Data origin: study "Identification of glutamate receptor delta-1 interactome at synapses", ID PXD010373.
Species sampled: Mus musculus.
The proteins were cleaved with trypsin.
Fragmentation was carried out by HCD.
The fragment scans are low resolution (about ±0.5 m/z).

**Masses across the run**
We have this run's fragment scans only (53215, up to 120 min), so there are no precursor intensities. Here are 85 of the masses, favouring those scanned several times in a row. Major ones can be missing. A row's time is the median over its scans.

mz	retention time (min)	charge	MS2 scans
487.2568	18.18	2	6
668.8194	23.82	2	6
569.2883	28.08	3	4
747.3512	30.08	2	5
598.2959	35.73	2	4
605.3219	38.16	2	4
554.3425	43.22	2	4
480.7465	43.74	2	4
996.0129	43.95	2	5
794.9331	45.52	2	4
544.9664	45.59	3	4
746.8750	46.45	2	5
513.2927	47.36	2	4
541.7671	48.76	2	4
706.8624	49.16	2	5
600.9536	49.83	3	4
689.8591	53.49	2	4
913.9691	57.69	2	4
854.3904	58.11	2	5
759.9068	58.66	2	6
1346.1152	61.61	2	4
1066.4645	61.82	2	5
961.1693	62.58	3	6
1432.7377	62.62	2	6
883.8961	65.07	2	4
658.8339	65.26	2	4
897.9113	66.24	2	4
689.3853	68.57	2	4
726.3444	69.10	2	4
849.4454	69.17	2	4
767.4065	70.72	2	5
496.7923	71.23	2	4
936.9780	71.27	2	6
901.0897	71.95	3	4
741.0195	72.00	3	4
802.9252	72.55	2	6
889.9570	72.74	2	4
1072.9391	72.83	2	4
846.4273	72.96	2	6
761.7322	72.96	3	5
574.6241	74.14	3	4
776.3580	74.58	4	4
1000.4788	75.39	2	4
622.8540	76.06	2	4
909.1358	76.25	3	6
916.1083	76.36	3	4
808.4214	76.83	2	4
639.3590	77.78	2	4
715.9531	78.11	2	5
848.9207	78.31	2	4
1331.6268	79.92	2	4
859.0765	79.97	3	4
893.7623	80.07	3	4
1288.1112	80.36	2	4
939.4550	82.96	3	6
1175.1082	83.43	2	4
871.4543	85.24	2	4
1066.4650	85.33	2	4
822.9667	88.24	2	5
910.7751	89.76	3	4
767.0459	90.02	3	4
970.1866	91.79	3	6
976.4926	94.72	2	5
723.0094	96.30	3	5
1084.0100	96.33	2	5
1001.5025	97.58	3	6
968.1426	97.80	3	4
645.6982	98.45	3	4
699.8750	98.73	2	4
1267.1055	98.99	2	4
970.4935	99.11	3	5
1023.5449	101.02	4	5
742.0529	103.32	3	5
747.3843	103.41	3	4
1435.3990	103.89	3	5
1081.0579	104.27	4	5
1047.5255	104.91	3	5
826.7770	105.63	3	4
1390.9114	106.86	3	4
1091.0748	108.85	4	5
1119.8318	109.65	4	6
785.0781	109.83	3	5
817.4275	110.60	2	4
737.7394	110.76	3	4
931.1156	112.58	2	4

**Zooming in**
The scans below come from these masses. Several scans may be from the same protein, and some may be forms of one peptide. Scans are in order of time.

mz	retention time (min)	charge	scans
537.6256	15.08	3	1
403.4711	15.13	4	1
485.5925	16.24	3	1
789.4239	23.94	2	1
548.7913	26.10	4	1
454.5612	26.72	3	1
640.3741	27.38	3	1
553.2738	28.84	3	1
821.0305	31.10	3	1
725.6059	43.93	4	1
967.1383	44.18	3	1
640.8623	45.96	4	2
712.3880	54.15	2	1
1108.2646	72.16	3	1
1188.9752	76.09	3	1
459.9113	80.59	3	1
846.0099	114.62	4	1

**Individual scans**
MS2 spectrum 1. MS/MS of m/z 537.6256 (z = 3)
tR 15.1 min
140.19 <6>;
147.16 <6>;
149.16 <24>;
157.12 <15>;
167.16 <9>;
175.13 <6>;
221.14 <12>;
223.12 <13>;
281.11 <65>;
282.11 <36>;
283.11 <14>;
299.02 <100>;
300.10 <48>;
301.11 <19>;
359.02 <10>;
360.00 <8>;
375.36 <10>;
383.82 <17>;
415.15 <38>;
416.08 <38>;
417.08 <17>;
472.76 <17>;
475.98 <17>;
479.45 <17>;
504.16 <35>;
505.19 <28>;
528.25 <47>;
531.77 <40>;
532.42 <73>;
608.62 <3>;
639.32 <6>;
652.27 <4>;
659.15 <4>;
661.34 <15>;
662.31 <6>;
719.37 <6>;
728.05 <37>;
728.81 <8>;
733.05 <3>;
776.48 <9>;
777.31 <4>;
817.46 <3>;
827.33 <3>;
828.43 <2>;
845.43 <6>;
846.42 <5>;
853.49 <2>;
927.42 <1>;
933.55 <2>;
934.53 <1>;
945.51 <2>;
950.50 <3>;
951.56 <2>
Peptide: RHGAPAAPSPPPRGSR (0.90)
Fragment ions: y(1) = 175.13 | y(7)²⁺ = 383.82 | y(8) = 853.49 | y(9) = 950.50 | y(9)²⁺ = 475.98 | y(15)²⁺ = 728.05 | b(7) = 661.34 | b(9) = 845.43 | y(1)-H2O = 157.12 | y(6)-NH3 = 652.27 | y(9)-NH3 = 933.55 | b(9)-H2O = 827.33 | prec-H2O³⁺ = 531.77 | b(7) M+1 = 662.31 | y(9)-NH3 M+1 = 934.53 | y(9) M+1 = 951.56

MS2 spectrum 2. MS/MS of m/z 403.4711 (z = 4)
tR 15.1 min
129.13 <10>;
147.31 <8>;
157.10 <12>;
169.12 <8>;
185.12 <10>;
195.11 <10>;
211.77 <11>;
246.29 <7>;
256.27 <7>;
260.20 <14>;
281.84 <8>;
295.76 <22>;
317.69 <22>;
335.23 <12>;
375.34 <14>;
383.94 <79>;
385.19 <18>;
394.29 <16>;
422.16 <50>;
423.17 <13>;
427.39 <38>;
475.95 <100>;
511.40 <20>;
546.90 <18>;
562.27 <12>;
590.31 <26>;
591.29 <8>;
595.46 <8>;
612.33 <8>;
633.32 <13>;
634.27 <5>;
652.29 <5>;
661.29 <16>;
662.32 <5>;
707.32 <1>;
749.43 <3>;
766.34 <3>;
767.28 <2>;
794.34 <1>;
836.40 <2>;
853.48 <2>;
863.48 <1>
The same neutral mass as scan 1, in a different charge state and at about the same time. The peaks in common include scan 1's b(7), y(7)²⁺, y(8) and y(9)²⁺.
Peptide: RHGAPAAPSPPPRGSR (0.99)
Fragment ions: y(7) = 766.34 | y(7)²⁺ = 383.94 | y(8) = 853.48 | y(8)²⁺ = 427.39 | y(9)²⁺ = 475.95 | y(9)³⁺ = 317.69 | y(11)²⁺ = 546.90 | y(12)²⁺ = 595.46 | b(4) = 422.16 | b(4)²⁺ = 211.77 | b(5)²⁺ = 260.20 | b(6) = 590.31 | b(6)²⁺ = 295.76 | b(7) = 661.29 | y(1)-H2O = 157.10 | y(6)-NH3 = 652.29 | y(7)-NH3 = 749.43 | a(1) = 129.13 | a(6) = 562.27 | a(7) = 633.32 | y(6)²⁺ or y(10)-H2O³⁺ = 335.23 | y(10)²⁺ or b(11)-H2O²⁺ = 511.40 | b(6) M+1 = 591.29 | b(7) M+1 = 662.32 | y(7) M+1 = 767.28

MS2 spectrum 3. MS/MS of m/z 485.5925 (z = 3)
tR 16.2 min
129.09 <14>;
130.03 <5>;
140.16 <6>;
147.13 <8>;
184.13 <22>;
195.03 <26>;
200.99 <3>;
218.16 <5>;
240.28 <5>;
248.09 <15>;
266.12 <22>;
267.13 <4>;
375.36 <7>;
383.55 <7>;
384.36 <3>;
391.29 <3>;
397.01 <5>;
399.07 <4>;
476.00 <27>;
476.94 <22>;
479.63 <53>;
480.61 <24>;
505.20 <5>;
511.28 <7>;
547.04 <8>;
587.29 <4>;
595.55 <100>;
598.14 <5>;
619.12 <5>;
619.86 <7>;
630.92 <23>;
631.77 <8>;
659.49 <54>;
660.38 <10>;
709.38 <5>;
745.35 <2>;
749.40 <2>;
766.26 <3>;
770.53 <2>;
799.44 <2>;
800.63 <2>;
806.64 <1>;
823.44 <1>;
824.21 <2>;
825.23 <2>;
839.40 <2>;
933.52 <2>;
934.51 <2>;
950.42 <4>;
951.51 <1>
Compared with scan 1, this peptide measures about 156.10 Da lighter. Recurring here: scan 1's y(9) and y(9)²⁺. Shifted by that mass: that scan's b(7) to 505.20 (b(6) here).
Peptide: HGAPAAPSPPPRGSR (0.99)
Fragment ions: y(9) = 950.42 | y(9)²⁺ = 476.00 | y(10)²⁺ = 511.28 | y(11)²⁺ = 547.04 | y(12)²⁺ = 595.55 | y(13)²⁺ = 630.92 | y(14)²⁺ = 659.49 | b(2) = 195.03 | b(3) = 266.12 | b(6) = 505.20 | y(9)-NH3 = 933.52 | b(3)-H2O = 248.09 | prec-H2O³⁺ = 479.63 | y(9) M+1 = 951.51

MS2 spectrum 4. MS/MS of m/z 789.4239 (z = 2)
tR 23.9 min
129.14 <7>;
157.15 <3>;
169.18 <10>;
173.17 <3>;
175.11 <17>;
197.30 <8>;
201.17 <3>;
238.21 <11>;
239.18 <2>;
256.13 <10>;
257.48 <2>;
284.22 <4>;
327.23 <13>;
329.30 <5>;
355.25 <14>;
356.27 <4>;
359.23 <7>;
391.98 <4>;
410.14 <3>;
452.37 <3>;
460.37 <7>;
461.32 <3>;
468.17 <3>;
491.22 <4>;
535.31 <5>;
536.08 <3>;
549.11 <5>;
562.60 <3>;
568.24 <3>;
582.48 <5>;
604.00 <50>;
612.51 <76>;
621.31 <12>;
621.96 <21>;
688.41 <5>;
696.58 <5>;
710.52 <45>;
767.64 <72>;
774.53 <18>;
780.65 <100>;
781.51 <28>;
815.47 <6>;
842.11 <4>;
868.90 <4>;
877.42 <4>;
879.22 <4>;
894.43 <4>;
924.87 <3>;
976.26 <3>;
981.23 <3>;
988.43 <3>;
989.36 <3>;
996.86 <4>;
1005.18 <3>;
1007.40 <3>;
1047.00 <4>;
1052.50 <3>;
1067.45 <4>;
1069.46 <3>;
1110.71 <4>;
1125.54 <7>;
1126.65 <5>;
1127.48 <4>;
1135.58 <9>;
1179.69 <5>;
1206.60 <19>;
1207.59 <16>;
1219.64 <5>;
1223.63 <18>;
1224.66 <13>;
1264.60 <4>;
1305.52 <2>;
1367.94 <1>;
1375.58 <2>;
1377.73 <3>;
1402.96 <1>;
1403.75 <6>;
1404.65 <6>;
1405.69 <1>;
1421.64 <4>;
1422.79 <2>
Peptide: ASPVPGPGTPTRTPSR (0.99)
Fragment ions: y(1) = 175.11 | y(3) = 359.23 | y(4) = 460.37 | y(10)²⁺ = 535.31 | y(12) = 1223.63 | y(12)²⁺ = 612.51 | y(14)²⁺ = 710.52 | b(3) = 256.13 | b(4) = 355.25 | b(5) = 452.37 | b(13) = 1219.64 | b(15) = 1403.75 | y(1)-H2O = 157.15 | y(10)-NH3 = 1052.50 | y(12)-NH3 = 1206.60 | b(3)-H2O = 238.21 | b(6)-H2O = 491.22 | a(4) = 327.23 | prec-H2O²⁺ = 780.65 | b(4) M+1 = 356.27 | y(4) M+1 = 461.32 | y(12)-NH3 M+1 = 1207.59 | y(12) M+1 = 1224.66

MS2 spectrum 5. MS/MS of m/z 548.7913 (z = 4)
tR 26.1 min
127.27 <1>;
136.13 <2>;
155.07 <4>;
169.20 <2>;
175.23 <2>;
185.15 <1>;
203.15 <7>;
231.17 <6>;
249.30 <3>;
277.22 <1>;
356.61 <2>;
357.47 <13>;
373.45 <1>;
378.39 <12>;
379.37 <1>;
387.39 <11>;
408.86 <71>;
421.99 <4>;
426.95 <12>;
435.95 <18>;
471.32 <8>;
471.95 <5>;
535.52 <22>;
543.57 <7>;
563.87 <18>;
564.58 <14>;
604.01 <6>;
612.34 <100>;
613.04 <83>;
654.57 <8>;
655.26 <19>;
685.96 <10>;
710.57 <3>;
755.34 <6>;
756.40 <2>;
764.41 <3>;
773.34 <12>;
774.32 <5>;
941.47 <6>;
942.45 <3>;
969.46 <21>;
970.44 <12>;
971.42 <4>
Against scan 4, the neutral mass is about 614.30 Da heavier. Recurring here: that scan's y(1), y(10)²⁺, y(12)²⁺ and y(14)²⁺. Shifted by that mass: scan 4's b(4) to 969.46 (b(9) here).
Peptide: TEEVRASPVPGPGTPTRTPSR (0.90)
Fragment ions: y(1) = 175.23 | y(10)²⁺ = 535.52 | y(10)³⁺ = 357.47 | y(11)²⁺ = 563.87 | y(12)²⁺ = 612.34 | y(12)³⁺ = 408.86 | y(14)²⁺ = 710.57 | b(2) = 231.17 | b(7) = 773.34 | b(7)²⁺ = 387.39 | b(9) = 969.46 | b(7)-H2O = 755.34 | b(7)-H2O²⁺ = 378.39 | a(2) = 203.15 | a(9) = 941.47 | b(7) M+1 = 774.32 | b(9) M+1 = 970.44

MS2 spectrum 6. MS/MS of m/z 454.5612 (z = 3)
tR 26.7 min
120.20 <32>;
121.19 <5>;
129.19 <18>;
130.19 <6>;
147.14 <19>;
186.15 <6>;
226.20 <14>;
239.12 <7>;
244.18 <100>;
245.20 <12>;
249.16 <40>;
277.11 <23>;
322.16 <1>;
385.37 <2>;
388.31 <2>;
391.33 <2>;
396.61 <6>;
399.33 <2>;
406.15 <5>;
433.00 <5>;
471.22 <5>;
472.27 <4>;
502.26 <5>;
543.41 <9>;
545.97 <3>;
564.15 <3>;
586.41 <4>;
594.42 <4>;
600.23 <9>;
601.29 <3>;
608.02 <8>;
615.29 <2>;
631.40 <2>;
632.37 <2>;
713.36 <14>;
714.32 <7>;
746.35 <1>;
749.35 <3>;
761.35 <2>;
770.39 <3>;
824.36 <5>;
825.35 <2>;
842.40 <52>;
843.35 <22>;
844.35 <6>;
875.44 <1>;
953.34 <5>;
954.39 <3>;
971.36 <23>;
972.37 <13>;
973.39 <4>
Peptide: FEELERAAGDPK (0.99)
Fragment ions: y(1) = 147.14 | y(2) = 244.18 | y(10)²⁺ = 543.41 | y(11)²⁺ = 608.02 | b(2) = 277.11 | b(3) = 406.15 | b(7) = 875.44 | b(9)²⁺ = 502.26 | y(1)-H2O = 129.19 | y(2)-H2O = 226.20 | a(2) = 249.16 | imm. F = 120.20

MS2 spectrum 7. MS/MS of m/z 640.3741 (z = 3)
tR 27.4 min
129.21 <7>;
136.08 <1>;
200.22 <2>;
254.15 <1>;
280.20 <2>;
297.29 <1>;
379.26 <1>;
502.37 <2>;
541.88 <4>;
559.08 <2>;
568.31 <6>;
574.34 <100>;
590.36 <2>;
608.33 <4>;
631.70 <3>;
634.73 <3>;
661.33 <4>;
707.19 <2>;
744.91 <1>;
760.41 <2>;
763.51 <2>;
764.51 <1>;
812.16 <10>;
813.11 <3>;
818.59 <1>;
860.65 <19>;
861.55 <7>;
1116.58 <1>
Peptide: AKPPLAPKPGTTVASGVTAR (0.90)
Fragment ions: y(6) = 590.36 | y(7) = 661.33 | y(8) = 760.41 | y(12) = 1116.58 | y(12)²⁺ = 559.08 | y(15)²⁺ = 707.19 | y(17)²⁺ = 812.16 | y(17)³⁺ = 541.88 | y(18)²⁺ = 860.65 | y(18)³⁺ = 574.34 | b(2) = 200.22 | b(3) = 297.29

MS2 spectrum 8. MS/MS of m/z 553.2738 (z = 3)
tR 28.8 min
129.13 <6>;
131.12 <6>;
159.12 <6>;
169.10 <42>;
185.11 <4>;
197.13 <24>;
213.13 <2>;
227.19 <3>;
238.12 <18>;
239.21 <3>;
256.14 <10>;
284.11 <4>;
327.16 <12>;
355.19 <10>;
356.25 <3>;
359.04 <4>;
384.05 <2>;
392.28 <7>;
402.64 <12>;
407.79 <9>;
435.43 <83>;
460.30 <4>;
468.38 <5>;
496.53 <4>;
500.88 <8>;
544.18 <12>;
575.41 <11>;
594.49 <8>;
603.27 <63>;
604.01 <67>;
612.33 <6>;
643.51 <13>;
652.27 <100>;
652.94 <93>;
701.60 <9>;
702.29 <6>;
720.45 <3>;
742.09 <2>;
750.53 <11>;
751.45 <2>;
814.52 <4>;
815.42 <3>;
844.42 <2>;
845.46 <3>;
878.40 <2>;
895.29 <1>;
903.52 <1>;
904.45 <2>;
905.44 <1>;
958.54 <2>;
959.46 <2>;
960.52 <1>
Relative to scan 4, this peptide measures about 79.97 Da heavier. Shared peaks include scan 4's b(3), b(4) and y(4). Shifted by that mass, divided by the ion's charge: that scan's y(10)²⁺ to 575.41, y(12)²⁺ to 652.27, y(14)²⁺ to 750.53.
Peptide: ASPVPGPGT(+79.97)PTRTPSR (0.90)
Fragment ions: y(4) = 460.30 | y(7) = 814.52 | y(7)²⁺ = 407.79 | y(10)²⁺ = 575.41 | y(10)³⁺ = 384.05 | y(11)²⁺ = 604.01 | y(12)²⁺ = 652.27 | y(12)³⁺ = 435.43 | y(14)²⁺ = 750.53 | y(14)³⁺ = 500.88 | b(2) = 159.12 | b(3) = 256.14 | b(4) = 355.19 | b(9) = 844.42 | y(12)-H2O²⁺ = 643.51 | b(3)-H2O = 238.12 | a(2) = 131.12 | a(4) or y(8)-NH3³⁺ = 327.16 | y(14)-H3PO4²⁺ or y(13)²⁺ = 701.60 | b(4) M+1 = 356.25

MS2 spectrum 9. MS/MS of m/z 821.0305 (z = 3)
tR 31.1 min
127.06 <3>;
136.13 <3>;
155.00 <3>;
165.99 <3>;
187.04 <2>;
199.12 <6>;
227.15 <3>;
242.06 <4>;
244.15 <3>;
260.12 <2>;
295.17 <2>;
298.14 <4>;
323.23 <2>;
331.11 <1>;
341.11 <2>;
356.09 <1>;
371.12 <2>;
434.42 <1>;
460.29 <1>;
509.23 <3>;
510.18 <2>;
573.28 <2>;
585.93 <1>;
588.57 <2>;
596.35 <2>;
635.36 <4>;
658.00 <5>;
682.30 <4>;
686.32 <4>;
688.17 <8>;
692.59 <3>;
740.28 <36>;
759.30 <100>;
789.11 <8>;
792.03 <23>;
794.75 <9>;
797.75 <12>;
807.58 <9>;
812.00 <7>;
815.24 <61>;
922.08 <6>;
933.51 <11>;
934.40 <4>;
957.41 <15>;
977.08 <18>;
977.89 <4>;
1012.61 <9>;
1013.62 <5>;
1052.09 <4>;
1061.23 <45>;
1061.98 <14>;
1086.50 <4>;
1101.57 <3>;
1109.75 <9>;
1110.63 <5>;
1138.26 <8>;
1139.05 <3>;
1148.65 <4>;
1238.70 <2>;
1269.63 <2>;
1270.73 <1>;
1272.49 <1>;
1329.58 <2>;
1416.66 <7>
Peptide: ADGPPASHDGGDRSAAEARQDAYF (0.90)
Fragment ions: y(1) = 165.99 | y(15)²⁺ = 807.58 | y(17)²⁺ = 933.51 | y(18)²⁺ = 977.08 | y(19)²⁺ = 1012.61 | y(20)²⁺ = 1061.23 | y(21)²⁺ = 1109.75 | y(21)³⁺ = 740.28 | y(22)²⁺ = 1138.26 | y(22)³⁺ = 759.30 | y(23)³⁺ = 797.75 | b(2) = 187.04 | b(3) = 244.15 | b(4) = 341.11 | b(6) = 509.23 | b(7) = 596.35 | b(23)²⁺ = 1148.65 | y(20)-H2O²⁺ = 1052.09 | b(21)³⁺ or b(15)-NH3²⁺ = 688.17 | prec-H2O³⁺ = 815.24 | imm. Y = 136.13

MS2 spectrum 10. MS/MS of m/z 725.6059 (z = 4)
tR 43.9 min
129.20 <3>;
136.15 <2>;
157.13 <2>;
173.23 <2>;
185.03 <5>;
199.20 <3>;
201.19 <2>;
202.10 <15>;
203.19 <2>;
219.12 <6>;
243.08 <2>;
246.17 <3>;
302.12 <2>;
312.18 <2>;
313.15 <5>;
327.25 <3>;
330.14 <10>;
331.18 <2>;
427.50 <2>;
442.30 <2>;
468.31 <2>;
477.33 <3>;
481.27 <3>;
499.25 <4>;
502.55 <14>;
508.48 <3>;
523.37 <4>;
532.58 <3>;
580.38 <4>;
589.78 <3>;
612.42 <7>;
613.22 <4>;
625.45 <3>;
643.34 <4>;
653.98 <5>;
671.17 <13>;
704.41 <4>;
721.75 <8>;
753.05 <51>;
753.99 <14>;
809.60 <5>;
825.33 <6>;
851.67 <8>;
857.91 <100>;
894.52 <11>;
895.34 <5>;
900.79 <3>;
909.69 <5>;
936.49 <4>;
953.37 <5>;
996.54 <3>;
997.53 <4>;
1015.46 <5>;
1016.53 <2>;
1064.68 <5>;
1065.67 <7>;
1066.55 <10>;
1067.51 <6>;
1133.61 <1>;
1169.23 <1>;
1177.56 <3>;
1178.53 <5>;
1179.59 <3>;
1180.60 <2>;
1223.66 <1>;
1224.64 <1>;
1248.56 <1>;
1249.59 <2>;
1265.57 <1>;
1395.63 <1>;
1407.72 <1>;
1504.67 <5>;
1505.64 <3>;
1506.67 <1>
Peptide: SNQPSSAVHSSTVIPTGAYGQVAHSMASK (0.99)
Fragment ions: y(5) = 523.37 | y(10) = 1015.46 | y(10)²⁺ = 508.48 | y(11) = 1178.53 | y(11)²⁺ = 589.78 | y(12) = 1249.59 | y(12)²⁺ = 625.45 | y(13)²⁺ = 653.98 | y(14) = 1407.72 | y(14)²⁺ = 704.41 | y(15) = 1504.67 | y(15)²⁺ = 753.05 | y(15)³⁺ = 502.55 | y(16)²⁺ = 809.60 | y(18)²⁺ = 909.69 | y(20)²⁺ = 996.54 | y(26)³⁺ = 857.91 | b(2) = 202.10 | b(3) = 330.14 | b(14) = 1395.63 | y(6)-NH3 = 643.34 | y(10)-H2O = 997.53 | b(2)-NH3 = 185.03 | b(3)-NH3 = 313.15 | y(27)-NH3³⁺ or y(27)-H2O³⁺ = 894.52 | y(10) M+1 = 1016.53 | y(11) M+1 = 1179.59 | y(15) M+1 = 1505.64

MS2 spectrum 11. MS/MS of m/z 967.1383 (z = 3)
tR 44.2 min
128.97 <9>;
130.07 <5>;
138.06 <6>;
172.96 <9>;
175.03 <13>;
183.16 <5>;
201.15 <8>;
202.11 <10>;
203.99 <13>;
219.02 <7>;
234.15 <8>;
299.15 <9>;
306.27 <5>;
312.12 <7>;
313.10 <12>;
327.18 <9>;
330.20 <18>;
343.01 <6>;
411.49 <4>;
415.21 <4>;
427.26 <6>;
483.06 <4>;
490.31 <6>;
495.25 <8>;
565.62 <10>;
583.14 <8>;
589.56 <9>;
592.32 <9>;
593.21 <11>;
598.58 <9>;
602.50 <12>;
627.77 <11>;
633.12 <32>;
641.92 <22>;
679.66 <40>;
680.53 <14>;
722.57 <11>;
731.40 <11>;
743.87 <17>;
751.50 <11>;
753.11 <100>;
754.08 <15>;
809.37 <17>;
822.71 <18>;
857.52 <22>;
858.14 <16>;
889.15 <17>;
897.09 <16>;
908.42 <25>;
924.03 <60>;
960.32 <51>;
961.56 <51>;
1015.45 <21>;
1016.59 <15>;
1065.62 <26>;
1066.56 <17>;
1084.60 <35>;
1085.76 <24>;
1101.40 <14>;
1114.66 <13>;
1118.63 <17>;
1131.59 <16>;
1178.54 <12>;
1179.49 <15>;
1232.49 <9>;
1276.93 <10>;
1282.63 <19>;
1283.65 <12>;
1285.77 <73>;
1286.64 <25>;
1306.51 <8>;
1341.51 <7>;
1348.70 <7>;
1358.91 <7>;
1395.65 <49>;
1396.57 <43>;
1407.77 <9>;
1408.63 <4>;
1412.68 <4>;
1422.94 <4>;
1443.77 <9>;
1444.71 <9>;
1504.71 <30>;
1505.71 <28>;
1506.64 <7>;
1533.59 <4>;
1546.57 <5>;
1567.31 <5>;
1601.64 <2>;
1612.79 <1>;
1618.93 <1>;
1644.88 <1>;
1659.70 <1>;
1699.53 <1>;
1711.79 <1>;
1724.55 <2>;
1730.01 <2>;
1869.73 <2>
Same neutral mass as scan 10, in a different charge state and at about the same time. Shared peaks include that scan's b(14), y(10), y(11), y(14), y(15), y(15)²⁺, y(16)²⁺ and y(26)³⁺.
Peptide: SNQPSSAVHSSTVIPTGAYGQVAHSMASK (0.99)
Fragment ions: y(2) = 234.15 | y(7) = 731.40 | y(10) = 1015.45 | y(11) = 1178.54 | y(13) = 1306.51 | y(14) = 1407.77 | y(15) = 1504.71 | y(15)²⁺ = 753.11 | y(16)²⁺ = 809.37 | y(22)²⁺ = 1114.66 | y(26)²⁺ = 1285.77 | y(26)³⁺ = 857.52 | b(2) = 202.11 | b(3) = 330.20 | b(4) = 427.26 | b(9) = 908.42 | b(12)²⁺ = 592.32 | b(13) = 1282.63 | b(13)²⁺ = 641.92 | b(14) = 1395.65 | b(3)-H2O = 312.12 | b(3)-NH3 = 313.10 | b(25)²⁺ or y(12)-NH3 = 1232.49 | y(10) M+1 = 1016.59 | b(13) M+1 = 1283.65 | b(14) M+1 = 1396.57 | y(14) M+1 = 1408.63 | y(15) M+1 = 1505.71

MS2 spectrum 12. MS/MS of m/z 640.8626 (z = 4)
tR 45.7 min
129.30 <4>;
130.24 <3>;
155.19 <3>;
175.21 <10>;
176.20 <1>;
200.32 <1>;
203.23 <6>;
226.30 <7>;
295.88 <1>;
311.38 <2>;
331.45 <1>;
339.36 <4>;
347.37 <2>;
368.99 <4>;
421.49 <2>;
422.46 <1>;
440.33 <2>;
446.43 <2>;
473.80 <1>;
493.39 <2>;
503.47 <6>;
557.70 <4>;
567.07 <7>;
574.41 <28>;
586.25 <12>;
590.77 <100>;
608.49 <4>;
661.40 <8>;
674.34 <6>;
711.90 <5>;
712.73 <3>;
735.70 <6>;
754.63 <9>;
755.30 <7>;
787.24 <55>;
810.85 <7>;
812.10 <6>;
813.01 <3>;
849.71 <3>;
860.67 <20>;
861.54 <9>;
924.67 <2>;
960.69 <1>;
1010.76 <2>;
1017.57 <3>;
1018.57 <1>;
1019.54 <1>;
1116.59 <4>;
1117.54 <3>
Against scan 7, this peptide measures about 641.32 Da heavier. Recurring here: that scan's y(6), y(7), y(12), y(17)²⁺, y(18)²⁺ and y(18)³⁺.
Peptide: MAPGALTAKPPLAPKPGTTVASGVTAR (0.99)
Fragment ions: y(1) = 175.21 | y(3) = 347.37 | y(5) = 503.47 | y(6) = 590.77 | y(7) = 661.40 | y(12) = 1116.59 | y(17)²⁺ = 812.10 | y(18)²⁺ = 860.67 | y(18)³⁺ = 574.41 | y(19)²⁺ = 924.67 | y(21)²⁺ = 1010.76 | y(21)³⁺ = 674.34 | y(23)³⁺ = 735.70 | y(25)³⁺ = 787.24 | b(2) = 203.23 | b(4)-H2O = 339.36 | b(11)-H2O = 1017.57 | y(24)³⁺ or y(16)-H2O²⁺ = 754.63 | b(11)-H2O M+1 = 1018.57 | y(12) M+1 = 1117.54

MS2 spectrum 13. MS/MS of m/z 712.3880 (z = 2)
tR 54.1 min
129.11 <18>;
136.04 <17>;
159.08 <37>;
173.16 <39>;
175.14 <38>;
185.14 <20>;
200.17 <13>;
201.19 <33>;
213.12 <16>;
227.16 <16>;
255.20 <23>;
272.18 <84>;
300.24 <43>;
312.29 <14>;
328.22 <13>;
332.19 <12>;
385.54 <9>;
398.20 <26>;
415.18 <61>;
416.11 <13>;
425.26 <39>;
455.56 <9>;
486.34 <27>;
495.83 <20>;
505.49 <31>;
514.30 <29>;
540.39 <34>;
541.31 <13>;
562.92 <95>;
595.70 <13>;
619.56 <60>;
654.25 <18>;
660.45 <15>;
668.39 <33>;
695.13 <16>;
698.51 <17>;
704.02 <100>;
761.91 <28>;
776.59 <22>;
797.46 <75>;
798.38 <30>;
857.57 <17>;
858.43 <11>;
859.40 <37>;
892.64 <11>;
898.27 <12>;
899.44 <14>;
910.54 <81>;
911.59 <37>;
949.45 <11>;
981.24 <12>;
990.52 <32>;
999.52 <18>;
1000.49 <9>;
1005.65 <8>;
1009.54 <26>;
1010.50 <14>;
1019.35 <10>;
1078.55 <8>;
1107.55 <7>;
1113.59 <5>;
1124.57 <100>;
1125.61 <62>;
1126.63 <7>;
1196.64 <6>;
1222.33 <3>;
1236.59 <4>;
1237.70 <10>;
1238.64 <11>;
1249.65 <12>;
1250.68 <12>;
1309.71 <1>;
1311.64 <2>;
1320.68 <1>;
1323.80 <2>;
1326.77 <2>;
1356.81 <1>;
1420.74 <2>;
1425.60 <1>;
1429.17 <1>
Peptide: WLDVIEKDLHR (0.99)
Fragment ions: y(1) = 175.14 | y(2) = 312.29 | y(3) = 425.26 | y(4) = 540.39 | y(5) = 668.39 | y(6) = 797.46 | y(7) = 910.54 | y(8) = 1009.54 | y(8)²⁺ = 505.49 | y(9) = 1124.57 | y(9)²⁺ = 562.92 | y(10) = 1237.70 | y(10)²⁺ = 619.56 | b(2) = 300.24 | b(3) = 415.18 | b(4) = 514.30 | b(8) = 999.52 | b(10) = 1249.65 | y(9)-NH3 = 1107.55 | b(3)-NH3 = 398.20 | a(2) = 272.18 | a(4) = 486.34 | b(3) M+1 = 416.11 | y(4) M+1 = 541.31 | y(6) M+1 = 798.38 | y(7) M+1 = 911.59 | b(8) M+1 = 1000.49 | y(8) M+1 = 1010.50 | y(9) M+1 = 1125.61 | b(10) M+1 = 1250.68

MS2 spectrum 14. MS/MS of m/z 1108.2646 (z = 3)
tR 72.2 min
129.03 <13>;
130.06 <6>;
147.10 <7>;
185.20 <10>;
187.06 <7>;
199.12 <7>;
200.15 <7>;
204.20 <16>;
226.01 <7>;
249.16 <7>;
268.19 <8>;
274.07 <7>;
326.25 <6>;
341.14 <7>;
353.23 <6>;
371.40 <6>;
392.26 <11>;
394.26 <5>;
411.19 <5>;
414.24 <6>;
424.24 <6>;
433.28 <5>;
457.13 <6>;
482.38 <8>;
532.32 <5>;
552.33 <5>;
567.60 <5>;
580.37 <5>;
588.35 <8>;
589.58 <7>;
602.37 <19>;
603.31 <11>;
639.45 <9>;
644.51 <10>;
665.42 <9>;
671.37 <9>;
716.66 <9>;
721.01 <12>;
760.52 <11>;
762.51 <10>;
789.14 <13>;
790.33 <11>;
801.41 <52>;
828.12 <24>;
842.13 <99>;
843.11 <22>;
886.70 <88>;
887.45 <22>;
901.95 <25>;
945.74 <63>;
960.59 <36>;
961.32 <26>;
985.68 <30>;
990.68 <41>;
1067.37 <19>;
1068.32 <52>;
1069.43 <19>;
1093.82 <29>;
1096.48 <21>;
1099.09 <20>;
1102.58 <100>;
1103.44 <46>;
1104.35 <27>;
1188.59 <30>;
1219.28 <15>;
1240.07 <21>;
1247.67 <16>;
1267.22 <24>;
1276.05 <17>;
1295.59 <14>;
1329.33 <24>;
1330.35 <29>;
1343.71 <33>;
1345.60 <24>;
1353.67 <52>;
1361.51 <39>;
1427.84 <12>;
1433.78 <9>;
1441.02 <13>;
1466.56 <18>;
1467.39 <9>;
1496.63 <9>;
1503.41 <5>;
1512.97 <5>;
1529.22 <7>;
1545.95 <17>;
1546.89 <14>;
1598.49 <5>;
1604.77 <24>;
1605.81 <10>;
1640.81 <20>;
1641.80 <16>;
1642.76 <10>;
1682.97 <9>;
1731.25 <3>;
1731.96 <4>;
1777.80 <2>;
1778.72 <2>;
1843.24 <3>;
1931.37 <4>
Peptide: RASAGPVPGAVVIAEGLHPSLPSPTGNSTPLGTSK (0.90)
Fragment ions: y(1) = 147.10 | y(4) = 392.26 | y(6) = 602.37 | y(10) = 961.32 | y(12)²⁺ = 580.37 | y(14) = 1343.71 | y(17) = 1640.81 | y(18) = 1777.80 | y(19)²⁺ = 945.74 | y(30)²⁺ = 1441.02 | b(7) = 639.45 | b(11)²⁺ = 482.38 | b(17) = 1545.95 | b(18) = 1682.97 | b(18)²⁺ = 842.13 | b(21)²⁺ = 990.68 | b(27)²⁺ = 1267.22 | b(29)²⁺ = 1361.51 | b(31)²⁺ = 1466.56 | y(9)-NH3 = 887.45 | a(2) = 200.15 | a(1) or y(1)-H2O = 129.03 | prec-H2O³⁺ = 1102.58 | b(17) M+1 = 1546.89 | y(17) M+1 = 1641.80 | y(18) M+1 = 1778.72

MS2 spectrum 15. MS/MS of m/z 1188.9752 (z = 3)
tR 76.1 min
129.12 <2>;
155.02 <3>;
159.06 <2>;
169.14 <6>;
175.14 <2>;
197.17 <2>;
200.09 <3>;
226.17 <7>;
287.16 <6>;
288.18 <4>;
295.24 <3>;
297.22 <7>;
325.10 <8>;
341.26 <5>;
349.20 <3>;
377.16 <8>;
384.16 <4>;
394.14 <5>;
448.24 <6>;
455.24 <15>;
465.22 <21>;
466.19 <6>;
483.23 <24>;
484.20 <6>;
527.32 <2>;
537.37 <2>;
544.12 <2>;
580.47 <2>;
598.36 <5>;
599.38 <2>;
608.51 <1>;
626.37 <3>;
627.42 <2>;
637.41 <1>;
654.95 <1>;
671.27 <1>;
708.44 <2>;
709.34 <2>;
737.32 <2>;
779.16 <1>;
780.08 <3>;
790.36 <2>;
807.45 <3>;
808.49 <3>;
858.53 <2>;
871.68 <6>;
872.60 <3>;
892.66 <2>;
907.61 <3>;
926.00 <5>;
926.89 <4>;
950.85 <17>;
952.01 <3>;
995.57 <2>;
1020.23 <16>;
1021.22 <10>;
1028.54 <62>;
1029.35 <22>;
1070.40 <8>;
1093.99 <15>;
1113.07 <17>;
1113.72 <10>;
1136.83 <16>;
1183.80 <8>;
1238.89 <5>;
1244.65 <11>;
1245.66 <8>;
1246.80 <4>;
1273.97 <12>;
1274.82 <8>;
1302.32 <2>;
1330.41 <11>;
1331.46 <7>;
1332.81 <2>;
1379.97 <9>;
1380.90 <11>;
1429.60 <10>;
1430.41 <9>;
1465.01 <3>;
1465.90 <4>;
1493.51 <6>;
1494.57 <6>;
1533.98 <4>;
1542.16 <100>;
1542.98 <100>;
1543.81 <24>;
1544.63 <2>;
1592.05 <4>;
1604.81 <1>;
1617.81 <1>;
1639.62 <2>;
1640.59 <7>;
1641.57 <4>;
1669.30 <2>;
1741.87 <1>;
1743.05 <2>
Peptide: ASAGPVPGAVVIAEGLHPSLPSPTGNSTPLGTSKEIR (0.98)
Fragment ions: y(1) = 175.14 | y(17)²⁺ = 871.68 | y(20)²⁺ = 1020.23 | y(25)²⁺ = 1273.97 | y(26)²⁺ = 1330.41 | y(27)²⁺ = 1379.97 | y(28)²⁺ = 1429.60 | y(29)²⁺ = 1465.01 | y(30)²⁺ = 1493.51 | y(31)²⁺ = 1542.16 | y(31)³⁺ = 1028.54 | y(33)³⁺ = 1093.99 | y(34)³⁺ = 1113.07 | b(2) = 159.06 | b(4) = 287.16 | b(5) = 384.16 | b(6) = 483.23 | b(7) = 580.47 | b(9) = 708.44 | b(10) = 807.45 | y(4)-H2O = 527.32 | b(6)-H2O = 465.22 | a(6) = 455.24 | b(6)-H2O M+1 = 466.19 | b(6) M+1 = 484.20

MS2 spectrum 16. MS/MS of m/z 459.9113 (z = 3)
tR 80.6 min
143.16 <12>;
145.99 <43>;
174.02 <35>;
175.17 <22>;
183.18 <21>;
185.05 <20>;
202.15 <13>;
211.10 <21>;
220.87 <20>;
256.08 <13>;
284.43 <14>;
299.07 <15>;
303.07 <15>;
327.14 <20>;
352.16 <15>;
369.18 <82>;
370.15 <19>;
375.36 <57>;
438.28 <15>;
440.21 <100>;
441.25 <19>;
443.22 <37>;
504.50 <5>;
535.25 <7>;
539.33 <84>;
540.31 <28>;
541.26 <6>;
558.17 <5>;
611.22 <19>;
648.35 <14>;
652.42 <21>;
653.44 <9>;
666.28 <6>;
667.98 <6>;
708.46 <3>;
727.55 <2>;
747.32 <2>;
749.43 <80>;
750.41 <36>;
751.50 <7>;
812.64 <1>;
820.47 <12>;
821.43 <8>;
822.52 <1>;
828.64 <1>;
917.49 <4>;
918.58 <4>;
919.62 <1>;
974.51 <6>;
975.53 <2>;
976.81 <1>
Peptide: (+42.01)-METGPAPLVAPPR (0.99)
Fragment ions: y(3) = 369.18 | y(3)²⁺ = 185.05 | y(4) = 440.21 | y(4)²⁺ = 220.87 | y(5) = 539.33 | y(6) = 652.42 | y(6)²⁺ = 327.14 | y(7) = 749.43 | y(7)²⁺ = 375.36 | y(8) = 820.47 | y(9) = 917.49 | y(10) = 974.51 | b(1) = 174.02 | b(2) = 303.07 | b(5) = 558.17 | y(3)-NH3 = 352.16 | b(4)-H2O = 443.22 | b(6)-H2O = 611.22 | a(1) = 145.99 | y(3) M+1 = 370.15 | y(4) M+1 = 441.25 | y(5) M+1 = 540.31 | y(6) M+1 = 653.44 | y(7) M+1 = 750.41 | y(10) M+1 = 975.53

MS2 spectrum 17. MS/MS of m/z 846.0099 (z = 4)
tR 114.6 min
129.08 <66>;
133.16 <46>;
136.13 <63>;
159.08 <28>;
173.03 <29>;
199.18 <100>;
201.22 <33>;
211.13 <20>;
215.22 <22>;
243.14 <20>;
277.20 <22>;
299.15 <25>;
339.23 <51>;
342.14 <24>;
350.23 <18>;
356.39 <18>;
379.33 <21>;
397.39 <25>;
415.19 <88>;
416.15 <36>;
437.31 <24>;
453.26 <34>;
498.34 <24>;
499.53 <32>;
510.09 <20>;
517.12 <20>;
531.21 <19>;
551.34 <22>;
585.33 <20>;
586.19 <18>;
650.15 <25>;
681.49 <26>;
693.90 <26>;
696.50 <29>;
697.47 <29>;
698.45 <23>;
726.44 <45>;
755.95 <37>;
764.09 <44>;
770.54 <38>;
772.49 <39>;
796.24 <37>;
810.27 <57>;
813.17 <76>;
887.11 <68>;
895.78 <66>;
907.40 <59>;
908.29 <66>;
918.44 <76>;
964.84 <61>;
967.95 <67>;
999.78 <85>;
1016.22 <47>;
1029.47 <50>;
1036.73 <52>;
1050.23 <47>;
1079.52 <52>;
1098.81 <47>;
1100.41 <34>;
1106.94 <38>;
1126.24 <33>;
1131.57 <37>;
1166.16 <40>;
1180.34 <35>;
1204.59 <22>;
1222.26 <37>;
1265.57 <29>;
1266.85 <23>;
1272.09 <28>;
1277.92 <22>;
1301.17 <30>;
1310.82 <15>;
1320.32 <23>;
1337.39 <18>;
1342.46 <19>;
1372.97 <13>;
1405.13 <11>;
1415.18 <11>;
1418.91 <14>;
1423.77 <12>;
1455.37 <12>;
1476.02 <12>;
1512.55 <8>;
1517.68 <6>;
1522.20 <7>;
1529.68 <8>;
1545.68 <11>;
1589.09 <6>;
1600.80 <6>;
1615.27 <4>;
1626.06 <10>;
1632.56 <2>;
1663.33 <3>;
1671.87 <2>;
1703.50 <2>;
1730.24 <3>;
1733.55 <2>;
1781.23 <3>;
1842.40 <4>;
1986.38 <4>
Peptide: unassigned

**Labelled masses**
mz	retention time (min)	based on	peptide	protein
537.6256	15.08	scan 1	RHGAPAAPSPPPRGSR	Tbc1d10b
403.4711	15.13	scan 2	RHGAPAAPSPPPRGSR	Tbc1d10b
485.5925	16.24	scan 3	HGAPAAPSPPPRGSR	Tbc1d10b
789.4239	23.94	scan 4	ASPVPGPGTPTRTPSR	Tbc1d10b
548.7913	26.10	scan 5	TEEVRASPVPGPGTPTRTPSR	Tbc1d10b
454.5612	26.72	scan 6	FEELERAAGDPK	Tbc1d10b
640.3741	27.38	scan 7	AKPPLAPKPGTTVASGVTAR	Tbc1d10b
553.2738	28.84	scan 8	ASPVPGPGT(+79.97)PTRTPSR	Tbc1d10b
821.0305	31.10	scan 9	ADGPPASHDGGDRSAAEARQDAYF	Tbc1d10b
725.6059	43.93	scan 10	SNQPSSAVHSSTVIPTGAYGQVAHSMASK	Tanc2
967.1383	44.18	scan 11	SNQPSSAVHSSTVIPTGAYGQVAHSMASK	Tanc2
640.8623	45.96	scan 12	MAPGALTAKPPLAPKPGTTVASGVTAR	Tbc1d10b
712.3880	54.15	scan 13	WLDVIEKDLHR	Tbc1d10b
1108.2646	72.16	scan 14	RASAGPVPGAVVIAEGLHPSLPSPTGNSTPLGTSK	Tbc1d10b
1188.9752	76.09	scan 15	ASAGPVPGAVVIAEGLHPSLPSPTGNSTPLGTSKEIR	Tbc1d10b
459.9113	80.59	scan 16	(+42.01)-METGPAPLVAPPR	Tbc1d10b
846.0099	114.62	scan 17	no label	-

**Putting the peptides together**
- Scans 1, 2, 3, 4, 5, 6, 7, 8, 9, 12, 13, 14, 15 and 16: 12 peptides of TBC1 domain family member 10B (Tbc1d10b, Q8BHL3). These scans cover residues 1-29, 123-170, 373-395, 671-708 and 775-798 of its 798 residues.